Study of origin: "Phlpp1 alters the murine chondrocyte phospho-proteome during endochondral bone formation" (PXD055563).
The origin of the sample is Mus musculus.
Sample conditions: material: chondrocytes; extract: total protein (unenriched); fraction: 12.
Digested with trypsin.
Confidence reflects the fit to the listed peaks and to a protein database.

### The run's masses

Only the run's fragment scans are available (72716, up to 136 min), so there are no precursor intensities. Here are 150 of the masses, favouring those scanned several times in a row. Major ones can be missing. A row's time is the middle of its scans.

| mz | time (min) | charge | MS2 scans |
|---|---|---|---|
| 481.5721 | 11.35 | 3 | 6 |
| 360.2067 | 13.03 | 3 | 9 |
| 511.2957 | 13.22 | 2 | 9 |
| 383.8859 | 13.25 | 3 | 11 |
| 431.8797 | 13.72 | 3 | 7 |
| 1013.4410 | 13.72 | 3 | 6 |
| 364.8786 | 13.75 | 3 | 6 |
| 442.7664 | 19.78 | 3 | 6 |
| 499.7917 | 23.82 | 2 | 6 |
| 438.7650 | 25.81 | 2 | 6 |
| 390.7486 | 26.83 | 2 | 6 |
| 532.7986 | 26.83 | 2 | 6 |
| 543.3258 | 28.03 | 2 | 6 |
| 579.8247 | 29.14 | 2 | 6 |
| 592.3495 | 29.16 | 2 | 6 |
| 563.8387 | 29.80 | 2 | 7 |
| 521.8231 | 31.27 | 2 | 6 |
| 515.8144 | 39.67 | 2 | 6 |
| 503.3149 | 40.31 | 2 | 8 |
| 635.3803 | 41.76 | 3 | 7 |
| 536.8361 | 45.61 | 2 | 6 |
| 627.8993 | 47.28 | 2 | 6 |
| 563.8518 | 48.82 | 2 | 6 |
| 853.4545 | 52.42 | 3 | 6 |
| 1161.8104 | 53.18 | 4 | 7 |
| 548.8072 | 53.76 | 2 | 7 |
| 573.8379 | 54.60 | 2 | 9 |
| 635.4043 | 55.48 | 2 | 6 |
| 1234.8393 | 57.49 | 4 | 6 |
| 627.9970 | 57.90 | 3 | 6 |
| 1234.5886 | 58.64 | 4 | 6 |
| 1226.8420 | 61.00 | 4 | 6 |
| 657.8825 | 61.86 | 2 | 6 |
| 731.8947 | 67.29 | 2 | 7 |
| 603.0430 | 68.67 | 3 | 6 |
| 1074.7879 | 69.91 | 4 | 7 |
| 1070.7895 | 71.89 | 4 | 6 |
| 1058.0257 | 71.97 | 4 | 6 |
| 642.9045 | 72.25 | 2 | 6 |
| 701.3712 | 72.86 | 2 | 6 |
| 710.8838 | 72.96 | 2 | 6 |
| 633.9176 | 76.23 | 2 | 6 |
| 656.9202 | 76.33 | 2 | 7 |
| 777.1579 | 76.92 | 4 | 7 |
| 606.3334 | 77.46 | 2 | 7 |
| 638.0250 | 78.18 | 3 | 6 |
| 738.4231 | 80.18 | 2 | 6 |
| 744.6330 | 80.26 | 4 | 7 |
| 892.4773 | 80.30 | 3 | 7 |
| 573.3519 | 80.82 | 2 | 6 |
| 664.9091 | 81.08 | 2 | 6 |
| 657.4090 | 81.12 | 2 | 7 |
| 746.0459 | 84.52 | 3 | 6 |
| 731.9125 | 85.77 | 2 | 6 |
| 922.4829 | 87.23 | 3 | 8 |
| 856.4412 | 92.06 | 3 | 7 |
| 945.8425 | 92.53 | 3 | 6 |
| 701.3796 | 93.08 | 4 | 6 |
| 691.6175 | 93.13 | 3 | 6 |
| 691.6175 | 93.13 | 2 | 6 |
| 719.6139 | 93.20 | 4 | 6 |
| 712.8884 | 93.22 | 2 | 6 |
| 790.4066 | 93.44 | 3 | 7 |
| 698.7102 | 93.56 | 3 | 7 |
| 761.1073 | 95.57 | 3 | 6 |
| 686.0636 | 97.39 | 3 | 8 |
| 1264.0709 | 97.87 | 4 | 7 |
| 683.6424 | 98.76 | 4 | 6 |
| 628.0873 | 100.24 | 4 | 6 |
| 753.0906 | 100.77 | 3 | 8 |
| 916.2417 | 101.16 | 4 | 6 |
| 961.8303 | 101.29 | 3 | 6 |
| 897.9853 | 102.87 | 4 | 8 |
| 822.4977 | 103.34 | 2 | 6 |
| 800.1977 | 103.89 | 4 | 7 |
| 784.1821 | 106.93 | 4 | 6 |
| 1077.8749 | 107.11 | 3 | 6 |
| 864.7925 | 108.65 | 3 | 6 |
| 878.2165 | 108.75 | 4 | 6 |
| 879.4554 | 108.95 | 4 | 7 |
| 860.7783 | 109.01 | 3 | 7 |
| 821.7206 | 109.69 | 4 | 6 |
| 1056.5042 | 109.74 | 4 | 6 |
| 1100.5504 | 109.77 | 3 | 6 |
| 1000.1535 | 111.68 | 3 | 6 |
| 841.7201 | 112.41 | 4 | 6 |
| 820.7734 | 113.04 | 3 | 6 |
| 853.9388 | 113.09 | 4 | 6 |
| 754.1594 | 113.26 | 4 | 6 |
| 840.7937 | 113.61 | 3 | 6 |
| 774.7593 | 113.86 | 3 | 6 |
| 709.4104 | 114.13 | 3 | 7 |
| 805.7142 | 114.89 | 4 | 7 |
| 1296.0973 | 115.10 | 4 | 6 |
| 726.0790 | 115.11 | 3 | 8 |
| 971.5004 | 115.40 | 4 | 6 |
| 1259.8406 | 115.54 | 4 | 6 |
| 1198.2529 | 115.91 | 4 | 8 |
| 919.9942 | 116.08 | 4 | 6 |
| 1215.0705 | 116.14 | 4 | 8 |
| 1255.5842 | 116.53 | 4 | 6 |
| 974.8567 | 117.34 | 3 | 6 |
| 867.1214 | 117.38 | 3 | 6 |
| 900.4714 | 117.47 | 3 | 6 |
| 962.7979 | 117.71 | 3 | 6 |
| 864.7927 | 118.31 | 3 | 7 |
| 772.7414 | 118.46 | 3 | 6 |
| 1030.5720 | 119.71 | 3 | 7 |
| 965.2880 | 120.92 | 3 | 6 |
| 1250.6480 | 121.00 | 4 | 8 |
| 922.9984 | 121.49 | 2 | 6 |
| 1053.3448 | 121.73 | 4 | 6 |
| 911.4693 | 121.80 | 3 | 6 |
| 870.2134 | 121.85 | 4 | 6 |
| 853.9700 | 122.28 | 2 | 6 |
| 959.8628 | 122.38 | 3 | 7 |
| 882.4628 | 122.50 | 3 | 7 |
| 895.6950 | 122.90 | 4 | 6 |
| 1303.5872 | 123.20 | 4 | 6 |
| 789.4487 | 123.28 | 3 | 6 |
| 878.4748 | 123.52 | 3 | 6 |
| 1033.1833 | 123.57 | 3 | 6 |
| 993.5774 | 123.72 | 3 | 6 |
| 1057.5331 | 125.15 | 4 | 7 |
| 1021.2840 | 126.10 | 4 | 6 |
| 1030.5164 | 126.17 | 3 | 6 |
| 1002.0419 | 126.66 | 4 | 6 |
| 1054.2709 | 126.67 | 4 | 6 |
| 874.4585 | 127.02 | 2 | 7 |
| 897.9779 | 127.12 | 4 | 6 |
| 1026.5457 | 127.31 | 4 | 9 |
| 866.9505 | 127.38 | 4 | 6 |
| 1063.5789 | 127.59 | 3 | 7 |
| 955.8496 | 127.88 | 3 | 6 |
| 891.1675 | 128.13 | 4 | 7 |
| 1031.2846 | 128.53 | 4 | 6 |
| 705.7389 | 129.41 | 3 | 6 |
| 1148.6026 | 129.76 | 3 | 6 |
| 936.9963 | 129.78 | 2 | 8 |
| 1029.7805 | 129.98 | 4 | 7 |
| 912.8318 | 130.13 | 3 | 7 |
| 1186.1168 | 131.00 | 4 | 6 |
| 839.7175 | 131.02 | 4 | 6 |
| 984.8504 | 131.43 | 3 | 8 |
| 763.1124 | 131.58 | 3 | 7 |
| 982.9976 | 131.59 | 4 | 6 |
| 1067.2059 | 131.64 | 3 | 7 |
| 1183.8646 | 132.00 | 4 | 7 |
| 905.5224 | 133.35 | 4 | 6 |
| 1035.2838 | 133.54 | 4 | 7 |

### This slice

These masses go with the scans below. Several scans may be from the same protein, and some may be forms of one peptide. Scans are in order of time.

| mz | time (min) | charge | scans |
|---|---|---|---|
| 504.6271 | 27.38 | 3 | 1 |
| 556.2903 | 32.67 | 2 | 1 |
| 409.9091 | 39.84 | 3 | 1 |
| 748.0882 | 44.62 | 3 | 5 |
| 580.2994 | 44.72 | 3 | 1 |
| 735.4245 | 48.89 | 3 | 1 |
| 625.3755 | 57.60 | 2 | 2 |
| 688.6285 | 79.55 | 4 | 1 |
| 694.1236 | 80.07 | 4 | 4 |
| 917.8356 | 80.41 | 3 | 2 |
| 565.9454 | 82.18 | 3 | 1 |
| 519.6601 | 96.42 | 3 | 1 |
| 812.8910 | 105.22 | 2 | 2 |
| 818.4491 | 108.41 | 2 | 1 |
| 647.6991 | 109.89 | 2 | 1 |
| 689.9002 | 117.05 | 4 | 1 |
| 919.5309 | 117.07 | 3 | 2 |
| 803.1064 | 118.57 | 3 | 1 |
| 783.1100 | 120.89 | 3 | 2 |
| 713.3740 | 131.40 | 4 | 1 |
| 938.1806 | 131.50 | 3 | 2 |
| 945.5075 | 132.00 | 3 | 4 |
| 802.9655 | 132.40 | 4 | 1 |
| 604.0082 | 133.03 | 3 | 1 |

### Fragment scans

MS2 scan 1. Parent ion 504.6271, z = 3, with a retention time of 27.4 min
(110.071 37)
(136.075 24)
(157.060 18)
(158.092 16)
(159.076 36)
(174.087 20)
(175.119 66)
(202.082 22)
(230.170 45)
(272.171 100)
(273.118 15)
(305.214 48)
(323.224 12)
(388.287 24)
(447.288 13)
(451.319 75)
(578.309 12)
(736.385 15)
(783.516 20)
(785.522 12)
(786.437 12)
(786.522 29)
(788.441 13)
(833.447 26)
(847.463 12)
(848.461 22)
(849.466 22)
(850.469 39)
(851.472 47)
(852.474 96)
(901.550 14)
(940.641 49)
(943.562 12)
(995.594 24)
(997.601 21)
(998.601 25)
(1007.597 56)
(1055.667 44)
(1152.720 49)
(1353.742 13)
Peak labels:
y1	451.32
y3	940.64
y4	1055.67
y5	1152.72
b2	159.08
b3	273.12
intact tag	305.21
Match: SANSPDGK(tmtpro)K(tmtpro) (almost certain, 99%)

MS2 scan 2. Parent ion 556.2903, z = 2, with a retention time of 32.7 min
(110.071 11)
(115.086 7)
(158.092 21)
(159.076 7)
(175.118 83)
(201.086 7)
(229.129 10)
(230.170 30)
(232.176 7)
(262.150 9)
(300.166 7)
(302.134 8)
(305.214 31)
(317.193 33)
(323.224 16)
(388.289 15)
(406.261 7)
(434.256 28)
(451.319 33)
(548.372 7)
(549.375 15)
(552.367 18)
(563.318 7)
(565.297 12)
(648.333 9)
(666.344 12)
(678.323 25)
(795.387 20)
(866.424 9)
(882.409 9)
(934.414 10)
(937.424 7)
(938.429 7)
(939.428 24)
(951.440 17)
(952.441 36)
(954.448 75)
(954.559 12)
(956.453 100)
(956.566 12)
Peak labels:
y1	175.12
y3	317.19
y6	678.32
b1	434.26
b2	565.30
b3	666.34
b4	795.39
b5	866.42
y1-NH3	158.09
y2-NH3	229.13
y3-NH3	300.17
b3-H2O	648.33
a1	406.26
int TEA	302.13
intact tag	305.21
Match: (tmtpro)-EMTEAAR (almost certain, 99%)

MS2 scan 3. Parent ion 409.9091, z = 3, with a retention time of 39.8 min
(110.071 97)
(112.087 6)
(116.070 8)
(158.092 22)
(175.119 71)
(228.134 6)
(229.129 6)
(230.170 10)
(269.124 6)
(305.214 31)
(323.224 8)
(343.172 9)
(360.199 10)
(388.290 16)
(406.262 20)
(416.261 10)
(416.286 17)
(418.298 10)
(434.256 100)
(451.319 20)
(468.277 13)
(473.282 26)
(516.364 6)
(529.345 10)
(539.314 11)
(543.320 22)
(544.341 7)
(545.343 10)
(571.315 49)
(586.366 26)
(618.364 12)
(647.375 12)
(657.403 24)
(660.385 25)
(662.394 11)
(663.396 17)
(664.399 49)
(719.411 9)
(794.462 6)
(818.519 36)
Peak labels:
y1	175.12
y3	360.20
y4	473.28
y5	586.37
y6	657.40
y7	794.46
b1	434.26
b2	571.32
y1-NH3	158.09
y2-NH3	229.13
y3-NH3	343.17
a1	406.26
a2	543.32
int LN	228.13
immonium H	110.07
immonium R-NH3	112.09
intact tag	305.21
Match: (tmtpro)-EHALLNAR (almost certain, 99%)

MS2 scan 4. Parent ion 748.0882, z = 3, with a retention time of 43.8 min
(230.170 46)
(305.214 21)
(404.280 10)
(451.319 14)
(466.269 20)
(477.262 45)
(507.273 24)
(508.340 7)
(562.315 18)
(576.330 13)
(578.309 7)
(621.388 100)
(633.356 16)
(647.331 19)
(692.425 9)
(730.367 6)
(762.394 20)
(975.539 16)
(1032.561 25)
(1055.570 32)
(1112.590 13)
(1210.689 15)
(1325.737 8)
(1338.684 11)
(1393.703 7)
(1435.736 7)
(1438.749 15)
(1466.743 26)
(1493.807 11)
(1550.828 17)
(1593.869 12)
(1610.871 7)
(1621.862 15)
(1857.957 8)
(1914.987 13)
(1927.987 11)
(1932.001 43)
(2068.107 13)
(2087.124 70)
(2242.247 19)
Peak labels:
y1	451.32
y2	508.34
y4	692.43
y7	975.54
y8	1032.56
b6	1210.69
b9	1493.81
b10	1550.83
parent	2242.25
intact tag	305.21
Match: (tmtpro)-GEK(tmtpro)GETGEPGSPGK(tmtpro) (highly likely, 90%)

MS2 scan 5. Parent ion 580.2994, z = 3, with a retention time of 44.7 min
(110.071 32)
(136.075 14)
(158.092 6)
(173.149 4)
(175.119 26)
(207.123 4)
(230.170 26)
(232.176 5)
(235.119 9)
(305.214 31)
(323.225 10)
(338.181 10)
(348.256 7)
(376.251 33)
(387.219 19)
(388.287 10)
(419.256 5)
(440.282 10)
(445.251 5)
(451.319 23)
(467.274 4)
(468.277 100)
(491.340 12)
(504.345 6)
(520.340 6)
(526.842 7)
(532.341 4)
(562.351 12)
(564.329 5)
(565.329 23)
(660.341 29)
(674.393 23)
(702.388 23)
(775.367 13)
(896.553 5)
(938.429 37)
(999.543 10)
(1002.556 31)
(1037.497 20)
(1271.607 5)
Peak labels:
y1	175.12
y4	445.25
y6	660.34
y7	775.37
y8	938.43
y9	1037.50
y11	1271.61
b1	468.28
b2	565.33
b3	702.39
y1-NH3	158.09
a1	440.28
a3	674.39
int PH-CO	207.12
int PH	235.12
immonium H	110.07
immonium Y	136.08
intact tag	305.21
Match: (tmtpro)-YPHVYDSQAQAR (almost certain, 99%)

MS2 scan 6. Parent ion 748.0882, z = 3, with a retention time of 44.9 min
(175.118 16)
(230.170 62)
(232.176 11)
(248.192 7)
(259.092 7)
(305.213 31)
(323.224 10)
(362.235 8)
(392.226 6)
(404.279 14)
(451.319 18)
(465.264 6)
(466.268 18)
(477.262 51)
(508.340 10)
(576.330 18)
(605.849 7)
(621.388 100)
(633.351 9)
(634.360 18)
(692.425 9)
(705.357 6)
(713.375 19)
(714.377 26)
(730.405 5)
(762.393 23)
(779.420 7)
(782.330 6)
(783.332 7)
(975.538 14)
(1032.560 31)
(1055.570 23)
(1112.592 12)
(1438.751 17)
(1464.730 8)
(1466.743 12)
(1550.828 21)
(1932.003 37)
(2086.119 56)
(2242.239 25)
The same precursor as scan 4. Recurring here: scan 4's b10, y1, y2, y4, y7 and y8.
Peak labels:
y1	451.32
y2	508.34
y4	692.43
y7	975.54
y8	1032.56
b1	362.24
b6++	605.85
b7++	634.36
b10	1550.83
parent	2242.24
intact tag	305.21
Match: (tmtpro)-GEK(tmtpro)GETGEPGSPGK(tmtpro) (highly likely, 90%)

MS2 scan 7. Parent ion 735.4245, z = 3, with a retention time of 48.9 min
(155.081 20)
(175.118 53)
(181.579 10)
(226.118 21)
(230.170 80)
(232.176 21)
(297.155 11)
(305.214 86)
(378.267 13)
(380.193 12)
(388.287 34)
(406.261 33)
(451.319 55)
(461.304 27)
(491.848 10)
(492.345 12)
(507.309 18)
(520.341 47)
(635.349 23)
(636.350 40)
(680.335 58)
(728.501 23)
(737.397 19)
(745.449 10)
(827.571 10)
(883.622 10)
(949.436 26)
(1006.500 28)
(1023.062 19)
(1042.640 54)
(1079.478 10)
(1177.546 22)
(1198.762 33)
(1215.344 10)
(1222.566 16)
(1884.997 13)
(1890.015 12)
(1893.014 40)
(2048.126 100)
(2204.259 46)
Peak labels:
y1	451.32
y2	883.62
y3++	491.85
y5	1198.76
b1	406.26
b2	507.31
b3	636.35
b4	737.40
b7	1006.50
b9	1222.57
a1	378.27
parent	2204.26
intact tag	305.21
y3++ 13C	492.35
Match: (tmtpro)-TTETGPDSEVK(tmtpro)K(tmtpro) (almost certain, 99%)

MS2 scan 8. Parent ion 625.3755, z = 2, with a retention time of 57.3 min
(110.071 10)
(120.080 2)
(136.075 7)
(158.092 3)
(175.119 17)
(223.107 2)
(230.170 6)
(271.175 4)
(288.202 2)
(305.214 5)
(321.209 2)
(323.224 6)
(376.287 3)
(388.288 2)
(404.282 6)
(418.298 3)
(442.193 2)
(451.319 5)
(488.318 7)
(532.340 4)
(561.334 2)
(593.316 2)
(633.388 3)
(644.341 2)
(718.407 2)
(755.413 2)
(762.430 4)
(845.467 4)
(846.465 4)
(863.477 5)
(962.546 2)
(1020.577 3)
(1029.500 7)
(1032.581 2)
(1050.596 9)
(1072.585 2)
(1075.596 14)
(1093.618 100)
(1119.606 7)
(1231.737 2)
Peak labels:
y1	175.12
y2	288.20
y4	488.32
y6	718.41
y7	846.47
b1	404.28
b2	532.34
b3	633.39
b4	762.43
b5	863.48
b6	962.55
y1-NH3	158.09
y2-NH3	271.18
b5-H2O	845.47
a1	376.29
intact tag	305.21
Match: (tmtpro)-VQTETVLR (almost certain, 99%)

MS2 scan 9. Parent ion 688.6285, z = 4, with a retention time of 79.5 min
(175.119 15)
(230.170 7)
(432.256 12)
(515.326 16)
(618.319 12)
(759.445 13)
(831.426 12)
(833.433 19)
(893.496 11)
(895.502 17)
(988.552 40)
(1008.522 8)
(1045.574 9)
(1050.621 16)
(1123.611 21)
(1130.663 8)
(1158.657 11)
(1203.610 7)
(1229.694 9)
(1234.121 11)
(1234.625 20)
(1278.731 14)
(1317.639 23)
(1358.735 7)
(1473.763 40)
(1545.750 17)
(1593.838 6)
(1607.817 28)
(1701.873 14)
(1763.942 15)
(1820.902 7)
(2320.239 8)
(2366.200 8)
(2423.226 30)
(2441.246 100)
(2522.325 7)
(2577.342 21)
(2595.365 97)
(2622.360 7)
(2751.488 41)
Peak labels:
y1	175.12
y4	432.26
y6	618.32
y7	1050.62
y9	1278.73
y12	1593.84
y14	1763.94
b6	988.55
b7	1045.57
b8	1158.66
b9	1229.69
b10	1358.74
b11	1473.76
b13	1701.87
b16	2320.24
b2-NH3	515.33
b4-NH3	759.45
a8	1130.66
parent	2751.49
Match: (tmtpro)-ARPFPDGLAEDIDK(tmtpro)GEVSAR (almost certain, 99%)

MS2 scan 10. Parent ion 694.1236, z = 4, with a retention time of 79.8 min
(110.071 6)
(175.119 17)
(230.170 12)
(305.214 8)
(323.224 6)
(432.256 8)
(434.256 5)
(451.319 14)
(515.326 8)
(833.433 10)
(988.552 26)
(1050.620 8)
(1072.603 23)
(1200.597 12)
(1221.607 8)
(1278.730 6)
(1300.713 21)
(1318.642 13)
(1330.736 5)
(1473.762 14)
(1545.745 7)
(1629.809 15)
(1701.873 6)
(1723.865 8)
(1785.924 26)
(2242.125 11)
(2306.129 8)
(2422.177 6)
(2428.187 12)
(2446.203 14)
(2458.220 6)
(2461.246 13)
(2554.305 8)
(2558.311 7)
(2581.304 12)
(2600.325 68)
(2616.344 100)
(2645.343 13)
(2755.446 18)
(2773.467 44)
Peak labels:
y1	175.12
y4	432.26
y7	1050.62
y9	1278.73
y14	1785.92
y18	2242.13
b6	988.55
b13	1723.87
b2-NH3	515.33
parent	2773.47
intact tag	305.21
Match: (tmtpro)-ARPFPDGLAEDIDK(tmtpro)GEVSAR with a sodium ion in place of a proton (+21.982 Da); the site is not settled (about even, 40%)

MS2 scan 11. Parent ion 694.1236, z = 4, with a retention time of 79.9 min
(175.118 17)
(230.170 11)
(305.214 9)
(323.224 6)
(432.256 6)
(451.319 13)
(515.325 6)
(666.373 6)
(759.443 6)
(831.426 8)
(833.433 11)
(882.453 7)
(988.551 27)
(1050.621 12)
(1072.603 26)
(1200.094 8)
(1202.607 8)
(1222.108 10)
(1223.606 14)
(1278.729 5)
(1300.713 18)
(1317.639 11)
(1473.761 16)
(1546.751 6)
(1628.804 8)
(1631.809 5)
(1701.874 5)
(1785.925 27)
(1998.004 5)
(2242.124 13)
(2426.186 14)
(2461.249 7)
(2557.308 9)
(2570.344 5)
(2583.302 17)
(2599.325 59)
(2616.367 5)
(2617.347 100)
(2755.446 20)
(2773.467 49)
Peak labels: no ion series assigned
Match: no peptide assigned

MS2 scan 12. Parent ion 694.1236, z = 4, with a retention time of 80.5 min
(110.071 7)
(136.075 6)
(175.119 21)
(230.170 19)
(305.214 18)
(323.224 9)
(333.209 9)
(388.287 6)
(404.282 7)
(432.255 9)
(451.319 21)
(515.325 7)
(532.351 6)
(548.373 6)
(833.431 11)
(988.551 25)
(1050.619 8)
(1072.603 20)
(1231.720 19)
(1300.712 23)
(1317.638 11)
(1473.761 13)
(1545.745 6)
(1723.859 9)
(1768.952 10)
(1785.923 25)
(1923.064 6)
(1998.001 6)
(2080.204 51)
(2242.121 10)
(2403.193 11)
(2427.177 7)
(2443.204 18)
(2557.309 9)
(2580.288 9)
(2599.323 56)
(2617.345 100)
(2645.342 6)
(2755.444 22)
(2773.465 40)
Peak labels:
y1	175.12
y4	432.26
y7	1050.62
y9	1300.71
y14	1785.92
y16	1998.00
y18	2242.12
b2	532.35
b6	988.55
b11	1473.76
b13	1723.86
b2-NH3	515.33
parent	2773.47
intact tag	305.21
Match: (tmtpro)-ARPFPDGLAEDIDK(tmtpro)GEVSAR plus a sodium ion in place of a proton (+21.982 Da), site not determined (about even, 40%)

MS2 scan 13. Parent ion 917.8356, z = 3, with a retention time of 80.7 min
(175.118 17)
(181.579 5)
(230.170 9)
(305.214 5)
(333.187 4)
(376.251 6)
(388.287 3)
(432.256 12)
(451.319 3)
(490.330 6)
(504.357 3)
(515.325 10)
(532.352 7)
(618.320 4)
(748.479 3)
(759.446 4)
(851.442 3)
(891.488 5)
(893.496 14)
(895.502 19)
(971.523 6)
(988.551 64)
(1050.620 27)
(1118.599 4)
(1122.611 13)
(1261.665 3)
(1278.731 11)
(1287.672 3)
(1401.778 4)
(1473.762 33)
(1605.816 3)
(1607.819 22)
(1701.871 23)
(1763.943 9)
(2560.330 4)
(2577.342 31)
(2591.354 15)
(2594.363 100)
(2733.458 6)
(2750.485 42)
The same neutral mass as scan 9, in a different charge state. Shared peaks include scan 9's b11, b13, y1, y4, y6, y7, y9 and y14.
Peak labels:
y1	175.12
y3	333.19
y4	432.26
y6	618.32
y7	1050.62
y9	1278.73
y14	1763.94
b1	376.25
b2	532.35
b6	988.55
b11	1473.76
b13	1701.87
b13++	851.44
b2-NH3	515.33
b4-NH3	759.45
b6-NH3	971.52
b19-NH3	2560.33
a2	504.36
int K(tmtpro)G	490.33
intact tag	305.21
Match: (tmtpro)-ARPFPDGLAEDIDK(tmtpro)GEVSAR (highly likely, 90%)

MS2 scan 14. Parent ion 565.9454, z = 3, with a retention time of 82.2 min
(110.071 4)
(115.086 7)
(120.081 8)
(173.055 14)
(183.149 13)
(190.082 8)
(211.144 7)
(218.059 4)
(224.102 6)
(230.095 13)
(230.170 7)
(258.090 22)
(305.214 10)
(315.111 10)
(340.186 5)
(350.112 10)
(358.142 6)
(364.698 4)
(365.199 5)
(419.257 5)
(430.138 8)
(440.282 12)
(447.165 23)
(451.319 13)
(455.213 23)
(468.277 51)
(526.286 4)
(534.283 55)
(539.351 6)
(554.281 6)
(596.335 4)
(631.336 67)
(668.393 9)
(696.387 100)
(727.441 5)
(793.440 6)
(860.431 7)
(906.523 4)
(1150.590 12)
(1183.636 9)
Peak labels:
y2	190.08
y3	350.11
y4	447.17
b1	468.28
b3	696.39
b4	793.44
b5	906.52
b7	1150.59
y2-NH3	173.06
y4-NH3	430.14
a1	440.28
a2	539.35
a3	668.39
int PI-CO	183.15
int PI	211.14
int C(cam)G	218.06
int PC(cam)-CO	230.10
int PC(cam)	258.09
int PC(cam)G	315.11
int EPI	340.19
int PIED	455.21
int PIEDV	554.28
intact tag	305.21
Match: (tmtpro)-YVEPIEDVPC(cam)GN (almost certain, 99%)

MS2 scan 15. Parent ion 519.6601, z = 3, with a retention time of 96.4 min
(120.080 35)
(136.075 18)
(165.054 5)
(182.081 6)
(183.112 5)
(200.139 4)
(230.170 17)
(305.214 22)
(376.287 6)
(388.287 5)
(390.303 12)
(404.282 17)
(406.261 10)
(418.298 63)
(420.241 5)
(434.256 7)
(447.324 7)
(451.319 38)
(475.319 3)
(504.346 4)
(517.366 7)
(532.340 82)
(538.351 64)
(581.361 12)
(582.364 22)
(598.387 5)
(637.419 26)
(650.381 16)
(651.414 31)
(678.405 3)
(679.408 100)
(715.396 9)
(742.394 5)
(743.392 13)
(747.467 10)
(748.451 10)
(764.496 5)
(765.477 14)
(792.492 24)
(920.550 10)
Peak labels:
y1	451.32
y2	538.35
y3	637.42
y4	765.48
b1	418.30
b2	532.34
b3	679.41
b4	792.49
b5	920.55
y4-H2O	747.47
y4-NH3	748.45
a1	390.30
a2	504.35
a3	651.41
a4	764.50
immonium F	120.08
intact tag	305.21
Match: (tmtpro)-LNFIQVSK(tmtpro) (almost certain, 99%)

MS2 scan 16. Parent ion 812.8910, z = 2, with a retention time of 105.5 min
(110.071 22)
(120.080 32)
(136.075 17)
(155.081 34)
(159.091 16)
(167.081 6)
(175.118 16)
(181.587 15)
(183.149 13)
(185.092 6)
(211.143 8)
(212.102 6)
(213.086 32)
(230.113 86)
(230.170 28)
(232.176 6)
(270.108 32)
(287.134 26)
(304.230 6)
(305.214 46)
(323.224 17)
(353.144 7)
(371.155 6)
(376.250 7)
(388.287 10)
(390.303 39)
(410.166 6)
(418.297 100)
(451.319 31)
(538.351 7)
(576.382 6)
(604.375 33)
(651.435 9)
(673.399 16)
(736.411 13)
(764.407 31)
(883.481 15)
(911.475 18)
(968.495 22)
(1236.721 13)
Peak labels:
y2	230.11
y3	287.13
b1	418.30
b2	604.38
b3	764.41
b4	911.48
b5	968.50
y2-H2O	212.10
y2-NH3	213.09
y3-NH3	270.11
y4-NH3	371.16
a1	390.30
a2	576.38
a3	736.41
a4	883.48
int GP	155.08
immonium F	120.08
immonium W	159.09
intact tag	305.21
Match: (tmtpro)-IWC(cam)FGPDGTGPN (almost certain, 99%)

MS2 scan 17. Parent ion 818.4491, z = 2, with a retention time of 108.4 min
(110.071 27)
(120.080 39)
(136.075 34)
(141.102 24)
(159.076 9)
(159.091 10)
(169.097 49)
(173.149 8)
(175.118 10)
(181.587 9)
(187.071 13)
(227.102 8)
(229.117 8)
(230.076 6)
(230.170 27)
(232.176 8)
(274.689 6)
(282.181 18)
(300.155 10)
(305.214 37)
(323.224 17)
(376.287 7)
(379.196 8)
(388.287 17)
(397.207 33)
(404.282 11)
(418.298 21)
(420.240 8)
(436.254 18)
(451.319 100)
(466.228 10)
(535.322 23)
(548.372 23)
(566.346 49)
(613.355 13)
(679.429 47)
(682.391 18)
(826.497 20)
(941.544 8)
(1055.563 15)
Peak labels:
y1	451.32
y2	566.35
y3	679.43
y4	826.50
y6	1055.56
b2	187.07
b3	300.16
b4	397.21
b4-H2O	379.20
a2	159.08
int PA-CO	141.10
int PA	169.10
int LD	229.12
int DN	230.08
int IPA	282.18
immonium F	120.08
intact tag	305.21
Match: EGIPALDNFLDK(tmtpro) (almost certain, 99%)

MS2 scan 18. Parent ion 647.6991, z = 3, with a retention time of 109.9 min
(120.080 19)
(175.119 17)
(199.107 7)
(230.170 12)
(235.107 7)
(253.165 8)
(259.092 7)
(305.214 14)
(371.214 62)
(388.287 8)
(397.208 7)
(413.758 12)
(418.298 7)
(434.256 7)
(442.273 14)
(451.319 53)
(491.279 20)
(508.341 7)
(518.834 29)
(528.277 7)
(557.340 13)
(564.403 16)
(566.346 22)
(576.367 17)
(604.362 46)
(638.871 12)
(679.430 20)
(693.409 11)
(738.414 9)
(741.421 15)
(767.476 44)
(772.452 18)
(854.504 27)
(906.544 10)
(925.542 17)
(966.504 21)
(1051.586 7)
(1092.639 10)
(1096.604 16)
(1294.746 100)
Against scan 17, the neutral mass is about 305.19 Da heavier. Shared peaks include scan 17's y1, y2 and y3.
Peak labels:
y1	451.32
y2	566.35
y3	679.43
b1	434.26
b2	491.28
b3	604.36
b5	772.45
a3	576.37
int PALD	397.21
immonium F	120.08
intact tag	305.21
Match: (tmtpro)-EGIPALDN(deam)FLDK(tmtpro) (highly likely, 95%)

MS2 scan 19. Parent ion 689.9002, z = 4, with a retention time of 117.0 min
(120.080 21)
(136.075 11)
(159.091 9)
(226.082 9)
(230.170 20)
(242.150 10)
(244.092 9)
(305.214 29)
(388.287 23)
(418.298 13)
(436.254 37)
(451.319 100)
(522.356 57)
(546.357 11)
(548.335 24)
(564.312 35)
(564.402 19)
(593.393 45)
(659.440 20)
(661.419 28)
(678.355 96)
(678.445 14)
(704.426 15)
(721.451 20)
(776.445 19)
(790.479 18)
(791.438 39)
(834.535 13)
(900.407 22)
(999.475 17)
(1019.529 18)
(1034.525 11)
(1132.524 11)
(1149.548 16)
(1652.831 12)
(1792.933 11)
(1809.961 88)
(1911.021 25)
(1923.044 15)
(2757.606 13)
Peak labels:
y1	451.32
y2	522.36
y3	593.39
y4	721.45
y5	834.54
b1	436.25
b2	564.31
b3	678.36
b4	791.44
b6	1034.53
b7	1149.55
b10	1809.96
b11	1923.04
y4-NH3	704.43
b7-NH3	1132.52
b10-NH3	1792.93
int NE-H2O	226.08
int LQ	242.15
int NE	244.09
int K(tmtpro)D	548.34
int DLK(tmtpro)	661.42
int DLK(tmtpro)D	776.45
intact tag	305.21
Match: (tmtpro)-MQNINEDLK(tmtpro)DILQAAK(tmtpro) (almost certain, 99%)

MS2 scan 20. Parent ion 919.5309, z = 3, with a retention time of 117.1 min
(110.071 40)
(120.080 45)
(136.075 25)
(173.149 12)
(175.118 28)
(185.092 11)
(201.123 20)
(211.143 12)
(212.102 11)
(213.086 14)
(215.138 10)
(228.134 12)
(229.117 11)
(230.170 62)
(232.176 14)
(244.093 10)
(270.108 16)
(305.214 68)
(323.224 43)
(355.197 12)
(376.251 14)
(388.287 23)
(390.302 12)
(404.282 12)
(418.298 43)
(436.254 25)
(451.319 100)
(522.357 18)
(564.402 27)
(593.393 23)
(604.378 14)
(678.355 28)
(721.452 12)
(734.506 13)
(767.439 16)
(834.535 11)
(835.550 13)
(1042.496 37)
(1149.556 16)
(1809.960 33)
Same neutral mass as scan 19, in a different charge state and at about the same time. Recurring here: scan 19's b3, b7, b10, y1, y2, y3, y4 and y5.
Peak labels:
y1	451.32
y2	522.36
y3	593.39
y4	721.45
y5	834.54
b1	436.25
b3	678.36
b7	1149.56
b10	1809.96
intact tag	305.21
Match: (tmtpro)-MQNINEDLK(tmtpro)DILQAAK(tmtpro) (almost certain, 99%)

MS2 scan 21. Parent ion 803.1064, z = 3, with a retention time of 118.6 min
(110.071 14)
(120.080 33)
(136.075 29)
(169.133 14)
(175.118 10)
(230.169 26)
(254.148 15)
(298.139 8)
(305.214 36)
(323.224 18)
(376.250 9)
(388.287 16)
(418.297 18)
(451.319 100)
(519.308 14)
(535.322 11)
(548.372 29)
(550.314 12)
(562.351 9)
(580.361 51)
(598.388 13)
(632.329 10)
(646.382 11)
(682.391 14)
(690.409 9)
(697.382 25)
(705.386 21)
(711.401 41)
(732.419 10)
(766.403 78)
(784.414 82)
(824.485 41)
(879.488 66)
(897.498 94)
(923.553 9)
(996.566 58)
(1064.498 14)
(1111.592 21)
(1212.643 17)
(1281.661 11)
Peak labels: no ion series assigned
Match: unknown

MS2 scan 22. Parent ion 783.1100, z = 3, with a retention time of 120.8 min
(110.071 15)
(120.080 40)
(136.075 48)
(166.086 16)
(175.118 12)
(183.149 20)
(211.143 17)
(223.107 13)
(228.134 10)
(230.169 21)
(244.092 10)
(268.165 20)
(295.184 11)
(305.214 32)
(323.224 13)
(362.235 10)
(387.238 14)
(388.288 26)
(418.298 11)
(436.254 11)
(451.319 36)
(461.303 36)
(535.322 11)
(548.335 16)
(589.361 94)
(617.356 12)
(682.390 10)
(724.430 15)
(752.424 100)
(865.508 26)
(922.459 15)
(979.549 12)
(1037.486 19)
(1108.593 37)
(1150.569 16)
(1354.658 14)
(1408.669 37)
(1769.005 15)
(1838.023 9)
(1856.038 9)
Peak labels:
y1	166.09
y2	223.11
b1	362.24
b2	461.30
b3	589.36
b4	752.42
b5	865.51
b6	979.55
b7	1108.59
b10	1769.01
b11	1856.04
b11-H2O	1838.02
a4	724.43
int VQ	228.13
int NE	244.09
int K(tmtpro)D	548.34
immonium F	120.08
immonium Y	136.08
intact tag	305.21
Match: (tmtpro)-GVQYLNEIK(tmtpro)DSVVAGF (almost certain, 99%)

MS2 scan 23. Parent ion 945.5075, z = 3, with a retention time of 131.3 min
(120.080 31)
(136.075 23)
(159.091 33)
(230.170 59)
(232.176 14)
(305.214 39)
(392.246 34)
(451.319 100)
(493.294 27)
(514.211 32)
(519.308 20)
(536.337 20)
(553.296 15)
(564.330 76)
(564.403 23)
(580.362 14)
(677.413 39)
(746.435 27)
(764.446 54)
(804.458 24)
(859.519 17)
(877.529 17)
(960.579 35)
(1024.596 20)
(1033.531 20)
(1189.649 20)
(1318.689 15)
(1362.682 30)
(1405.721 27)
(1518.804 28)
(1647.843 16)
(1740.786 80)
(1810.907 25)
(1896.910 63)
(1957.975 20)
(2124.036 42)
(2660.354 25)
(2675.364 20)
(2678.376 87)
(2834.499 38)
Peak labels:
y1	451.32
y2	564.40
y7	1189.65
y8	1318.69
y9	1405.72
y10	1518.80
y11	1647.84
y12	1810.91
y13	1957.98
b1	392.25
b2	493.29
b3	564.33
b4	677.41
b5	764.45
b6	877.53
b7	1024.60
b14	1896.91
b16	2124.04
b5-H2O	746.44
b6-H2O	859.52
a3	536.34
parent	2834.50
immonium F	120.08
immonium Y	136.08
intact tag	305.21
Match: (tmtpro)-STAISLFYELSENDLNFIK(tmtpro) and a sodium ion in place of a proton (+21.982 Da), position not fixed by the fragments (highly likely, 90%)

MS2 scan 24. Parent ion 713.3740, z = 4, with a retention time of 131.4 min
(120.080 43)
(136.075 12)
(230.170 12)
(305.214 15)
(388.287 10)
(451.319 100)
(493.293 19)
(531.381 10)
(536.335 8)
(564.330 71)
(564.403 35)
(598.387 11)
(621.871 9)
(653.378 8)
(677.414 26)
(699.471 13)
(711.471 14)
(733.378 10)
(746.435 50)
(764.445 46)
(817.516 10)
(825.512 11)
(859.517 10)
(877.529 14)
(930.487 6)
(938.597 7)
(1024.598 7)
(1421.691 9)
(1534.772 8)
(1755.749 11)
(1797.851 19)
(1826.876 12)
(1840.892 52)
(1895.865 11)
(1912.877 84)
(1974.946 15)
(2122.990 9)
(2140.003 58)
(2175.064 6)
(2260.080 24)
Against scan 23, this peptide measures about 15.97 Da heavier. Recurring here: scan 23's b2, b3, b4, b5, b6, b7, y1 and y2. Shifted by that mass: that scan's b14 to 1912.88, b16 to 2140.00, y9 to 1421.69, y10 to 1534.77, y12 to 1826.88.
Peak labels:
y1	451.32
y2	564.40
y3	711.47
y4	825.51
y5	938.60
y9	1421.69
y10	1534.77
y12	1826.88
b2	493.29
b3	564.33
b4	677.41
b5	764.45
b6	877.53
b7	1024.60
b13	1797.85
b14	1912.88
b16	2140.00
b5-H2O	746.44
b6-H2O	859.52
b14-NH3	1895.87
b16-NH3	2122.99
a3	536.34
immonium F	120.08
immonium Y	136.08
intact tag	305.21
Match: (tmtpro)-STAISLFYELSENDLNFIK(tmtpro) plus a calcium ion in place of two protons (+37.947 Da), site not determined (highly likely, 90%)

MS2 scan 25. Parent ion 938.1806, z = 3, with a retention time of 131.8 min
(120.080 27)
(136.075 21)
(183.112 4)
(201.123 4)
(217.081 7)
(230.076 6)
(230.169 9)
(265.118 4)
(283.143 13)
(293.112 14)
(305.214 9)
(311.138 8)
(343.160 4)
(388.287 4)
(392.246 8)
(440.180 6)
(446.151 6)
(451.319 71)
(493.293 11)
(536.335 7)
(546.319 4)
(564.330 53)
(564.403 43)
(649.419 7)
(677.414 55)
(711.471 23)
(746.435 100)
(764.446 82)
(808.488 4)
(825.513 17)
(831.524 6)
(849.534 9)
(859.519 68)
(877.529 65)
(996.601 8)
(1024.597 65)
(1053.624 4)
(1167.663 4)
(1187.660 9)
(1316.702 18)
Against scan 23, the neutral mass is about 21.98 Da lighter. The peaks in common include scan 23's b2, b3, b4, b5, b6, b7, y1 and y2. Moved by the same mass: scan 23's y7 to 1167.66.
Peak labels:
y1	451.32
y2	564.40
y3	711.47
y4	825.51
y6	1053.62
y7	1167.66
b1	392.25
b2	493.29
b3	564.33
b4	677.41
b5	764.45
b6	877.53
b7	1024.60
b8	1187.66
b9	1316.70
y4-NH3	808.49
b3-H2O	546.32
b5-H2O	746.44
b6-H2O	859.52
a3	536.34
a4	649.42
a6	849.53
a7	996.60
int IS-H2O	183.11
int IS	201.12
int SE	217.08
int ND	230.08
int YE-CO	265.12
int FY-CO	283.14
int YE	293.11
int FY	311.14
int NDL	343.16
int FYE	440.18
int SEND	446.15
immonium F	120.08
immonium Y	136.08
intact tag	305.21
Match: (tmtpro)-STAISLFYELSENDLNFIK(tmtpro) (almost certain, 99%)

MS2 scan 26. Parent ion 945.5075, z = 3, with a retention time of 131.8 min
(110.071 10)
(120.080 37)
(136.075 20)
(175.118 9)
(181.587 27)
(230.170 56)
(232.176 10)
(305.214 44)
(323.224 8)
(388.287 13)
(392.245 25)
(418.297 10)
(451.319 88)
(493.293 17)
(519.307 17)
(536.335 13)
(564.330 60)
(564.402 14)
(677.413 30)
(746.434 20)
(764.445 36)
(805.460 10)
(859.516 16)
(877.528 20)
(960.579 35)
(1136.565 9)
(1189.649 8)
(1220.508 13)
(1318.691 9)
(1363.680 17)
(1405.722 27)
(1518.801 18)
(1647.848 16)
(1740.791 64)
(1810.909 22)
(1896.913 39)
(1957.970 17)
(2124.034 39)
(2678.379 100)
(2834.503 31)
The same precursor as scan 23. Shared peaks include that scan's y2, y7, y8, y9, y10, y11, y12 and y13.
Peak labels:
y1	451.32
y2	564.40
y7	1189.65
y8	1318.69
y9	1405.72
y10	1518.80
y11	1647.85
y12	1810.91
y13	1957.97
b1	392.25
b2	493.29
b3	564.33
b4	677.41
b5	764.45
b6	877.53
b14	1896.91
b16	2124.03
b5-H2O	746.43
b6-H2O	859.52
a3	536.34
parent	2834.50
immonium F	120.08
immonium Y	136.08
intact tag	305.21
Match: (tmtpro)-STAISLFYELSENDLNFIK(tmtpro) with a sodium ion in place of a proton (+21.982 Da); the site is not settled (highly likely, 90%)

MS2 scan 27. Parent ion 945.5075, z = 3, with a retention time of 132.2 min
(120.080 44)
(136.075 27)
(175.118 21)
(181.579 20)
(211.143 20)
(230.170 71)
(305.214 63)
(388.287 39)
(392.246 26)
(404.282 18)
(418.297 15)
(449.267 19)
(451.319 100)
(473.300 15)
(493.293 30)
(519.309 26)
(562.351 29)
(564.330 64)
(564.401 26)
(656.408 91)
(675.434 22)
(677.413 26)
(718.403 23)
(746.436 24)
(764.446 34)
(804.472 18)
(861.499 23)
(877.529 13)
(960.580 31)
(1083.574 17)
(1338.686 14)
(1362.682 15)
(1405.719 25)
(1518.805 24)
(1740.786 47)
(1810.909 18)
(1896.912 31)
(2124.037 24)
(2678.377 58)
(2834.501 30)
Same precursor as scan 23. A modification may sit on another residue here, which would move the fragments between the two sites. Shared peaks include scan 23's b6, b14, b16, y1, y2, y9, y10 and y12.
Peak labels:
y1	451.32
y2	564.40
y9	1405.72
y10	1518.81
y12	1810.91
b1	392.25
b2	493.29
b3	564.33
b4	677.41
b5	764.45
b6	877.53
b14	1896.91
b16	2124.04
b5-H2O	746.44
parent	2834.50
immonium F	120.08
immonium Y	136.08
intact tag	305.21
Match: (tmtpro)-STAISLFYELSENDLNFIK(tmtpro) plus a sodium ion in place of a proton (+21.982 Da), site not determined (highly likely, 90%)

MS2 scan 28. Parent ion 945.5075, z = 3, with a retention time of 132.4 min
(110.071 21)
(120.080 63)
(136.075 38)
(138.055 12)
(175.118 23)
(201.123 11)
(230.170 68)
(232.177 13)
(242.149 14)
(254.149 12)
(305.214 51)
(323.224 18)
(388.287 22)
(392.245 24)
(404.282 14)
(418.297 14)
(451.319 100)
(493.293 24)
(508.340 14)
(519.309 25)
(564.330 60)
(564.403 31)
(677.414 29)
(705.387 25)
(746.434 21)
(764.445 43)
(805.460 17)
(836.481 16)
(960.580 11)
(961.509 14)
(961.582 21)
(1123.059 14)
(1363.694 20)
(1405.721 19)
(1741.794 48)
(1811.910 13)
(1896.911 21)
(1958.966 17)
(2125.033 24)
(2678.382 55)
Same precursor as scan 23. A modification may sit on another residue here, which would move the fragments between the two sites. Shared peaks include scan 23's b2, b3, b4, b5, b14, y1, y2 and y9.
Peak labels:
y1	451.32
y2	564.40
y9	1405.72
b1	392.25
b2	493.29
b3	564.33
b4	677.41
b5	764.45
b14	1896.91
b5-H2O	746.43
int IS	201.12
immonium F	120.08
immonium Y	136.08
intact tag	305.21
Match: (tmtpro)-STAISLFYELSENDLNFIK(tmtpro) with a sodium ion in place of a proton (+21.982 Da); the site is not settled (highly likely, 90%)

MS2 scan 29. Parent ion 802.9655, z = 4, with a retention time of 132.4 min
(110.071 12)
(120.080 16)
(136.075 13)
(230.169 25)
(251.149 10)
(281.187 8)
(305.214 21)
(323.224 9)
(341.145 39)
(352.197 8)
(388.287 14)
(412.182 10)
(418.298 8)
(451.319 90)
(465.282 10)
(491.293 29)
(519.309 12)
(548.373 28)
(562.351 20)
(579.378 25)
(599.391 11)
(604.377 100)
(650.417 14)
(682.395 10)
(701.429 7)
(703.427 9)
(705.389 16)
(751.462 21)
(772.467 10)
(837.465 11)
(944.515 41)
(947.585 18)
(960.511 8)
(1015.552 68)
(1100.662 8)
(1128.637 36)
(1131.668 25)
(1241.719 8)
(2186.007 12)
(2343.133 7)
Peak labels:
y1	451.32
y2	579.38
y3	650.42
y4	751.46
y6	947.59
y8	1131.67
b1	491.29
b2	604.38
b3	701.43
b4	772.47
b6	944.52
b7	1015.55
b8	1128.64
b9	1241.72
y2-NH3	562.35
int IH	251.15
int PAGD	341.15
int TIH	352.20
int PAGDA	412.18
int ITIH	465.28
immonium H	110.07
intact tag	305.21
Match: (tmtpro)-WLPAGDALLQMITIHLPSPVTAQK(tmtpro) (almost certain, 99%)

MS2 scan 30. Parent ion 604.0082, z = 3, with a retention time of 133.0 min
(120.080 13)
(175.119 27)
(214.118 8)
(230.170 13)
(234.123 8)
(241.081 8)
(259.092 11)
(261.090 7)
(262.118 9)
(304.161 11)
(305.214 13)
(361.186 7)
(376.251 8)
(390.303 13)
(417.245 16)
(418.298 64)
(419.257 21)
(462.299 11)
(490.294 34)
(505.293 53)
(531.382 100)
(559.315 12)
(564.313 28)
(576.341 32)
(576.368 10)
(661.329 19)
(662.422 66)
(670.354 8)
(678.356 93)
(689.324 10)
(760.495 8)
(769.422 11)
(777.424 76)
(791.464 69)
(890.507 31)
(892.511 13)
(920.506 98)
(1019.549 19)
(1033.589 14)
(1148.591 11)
Peak labels:
y1	175.12
y2	304.16
y3	417.25
y4	564.31
y5	678.36
y6	777.42
y7	890.51
y8	1019.55
y9	1148.59
b1	418.30
b2	531.38
b3	662.42
b4	791.46
b5	920.51
b6	1033.59
y5-NH3	661.33
a1	390.30
a5	892.51
int VN	214.12
int NF-CO	234.12
int EE-H2O	241.08
int EE	259.09
int ME	261.09
int NF	262.12
int VNF	361.19
immonium F	120.08
intact tag	305.21
Match: (tmtpro)-LLMEELVNFIER (almost certain, 99%)

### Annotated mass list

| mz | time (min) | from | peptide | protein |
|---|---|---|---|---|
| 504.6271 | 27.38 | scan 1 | SANSPDGK(tmtpro)K(tmtpro) | Eef2 |
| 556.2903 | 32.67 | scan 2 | (tmtpro)-EMTEAAR | Ascc3 |
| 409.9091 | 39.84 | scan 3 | (tmtpro)-EHALLNAR | Ascc3 |
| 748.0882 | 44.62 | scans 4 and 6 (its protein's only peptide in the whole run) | (tmtpro)-GEK(tmtpro)GETGEPGSPGK(tmtpro) | Col28a1 (rests on one peptide) |
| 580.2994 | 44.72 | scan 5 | (tmtpro)-YPHVYDSQAQAR | Ascc3 |
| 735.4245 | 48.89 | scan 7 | (tmtpro)-TTETGPDSEVK(tmtpro)K(tmtpro) | Epb41l1 |
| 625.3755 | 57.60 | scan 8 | (tmtpro)-VQTETVLR | Eef2 |
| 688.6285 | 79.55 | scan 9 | (tmtpro)-ARPFPDGLAEDIDK(tmtpro)GEVSAR | Eef2 |
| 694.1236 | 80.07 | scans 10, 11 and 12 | (tmtpro)-ARPFPDGLAEDIDK(tmtpro)GEVSAR + a sodium ion in place of a proton (+21.982 Da) (site open) (only a guess) | Eef2, if the peptide is right |
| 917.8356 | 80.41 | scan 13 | (tmtpro)-ARPFPDGLAEDIDK(tmtpro)GEVSAR | Eef2 |
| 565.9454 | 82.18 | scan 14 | (tmtpro)-YVEPIEDVPC(cam)GN | Eef2 |
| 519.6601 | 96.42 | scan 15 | (tmtpro)-LNFIQVSK(tmtpro) | Ints9 |
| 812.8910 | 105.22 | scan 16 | (tmtpro)-IWC(cam)FGPDGTGPN | Eef2 |
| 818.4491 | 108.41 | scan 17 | EGIPALDNFLDK(tmtpro) | Eef2 |
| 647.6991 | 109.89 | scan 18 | (tmtpro)-EGIPALDN(deam)FLDK(tmtpro) | Eef2 |
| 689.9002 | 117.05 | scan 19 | (tmtpro)-MQNINEDLK(tmtpro)DILQAAK(tmtpro) | Ascc3 |
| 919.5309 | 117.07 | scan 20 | (tmtpro)-MQNINEDLK(tmtpro)DILQAAK(tmtpro) | Ascc3 |
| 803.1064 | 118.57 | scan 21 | no label | - |
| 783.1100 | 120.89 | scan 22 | (tmtpro)-GVQYLNEIK(tmtpro)DSVVAGF | Eef2 |
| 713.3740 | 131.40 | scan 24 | (tmtpro)-STAISLFYELSENDLNFIK(tmtpro) and a calcium ion in place of two protons (+37.947 Da), position not fixed by the fragments | Eef2 |
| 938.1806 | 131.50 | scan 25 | (tmtpro)-STAISLFYELSENDLNFIK(tmtpro) | Eef2 |
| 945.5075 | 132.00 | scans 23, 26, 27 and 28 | (tmtpro)-STAISLFYELSENDLNFIK(tmtpro) plus a sodium ion in place of a proton (+21.982 Da), site not determined | Eef2 |
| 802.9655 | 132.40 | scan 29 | (tmtpro)-WLPAGDALLQMITIHLPSPVTAQK(tmtpro) | Eef2 |
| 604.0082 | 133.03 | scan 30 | (tmtpro)-LLMEELVNFIER | Ints9 |

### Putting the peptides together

- Scans 1, 8, 9, 13, 14, 16, 17, 18, 22, 23, 24, 25, 26, 27, 28 and 29: 9 peptides of Elongation factor 2 (Eef2, P58252). These scans cover residues 72-90, 137-144, 276-284, 343-366, 457-468, 606-625, 649-660, 668-683 and 846-857 of its 858 residues. Scans 10 and 12 may belong here too.
- Scans 2, 3, 5, 19 and 20: 4 peptides of Activating signal cointegrator 1 complex subunit 3 (Ascc3, E9PZJ8). These scans cover residues 63-78, 237-243, 378-385 and 403-414 of its 2198 residues.
- Scans 15 and 30: 2 peptides of Integrator complex subunit 9 (Ints9, Q8K114). These scans cover residues 135-146 and 452-459 of its 658 residues.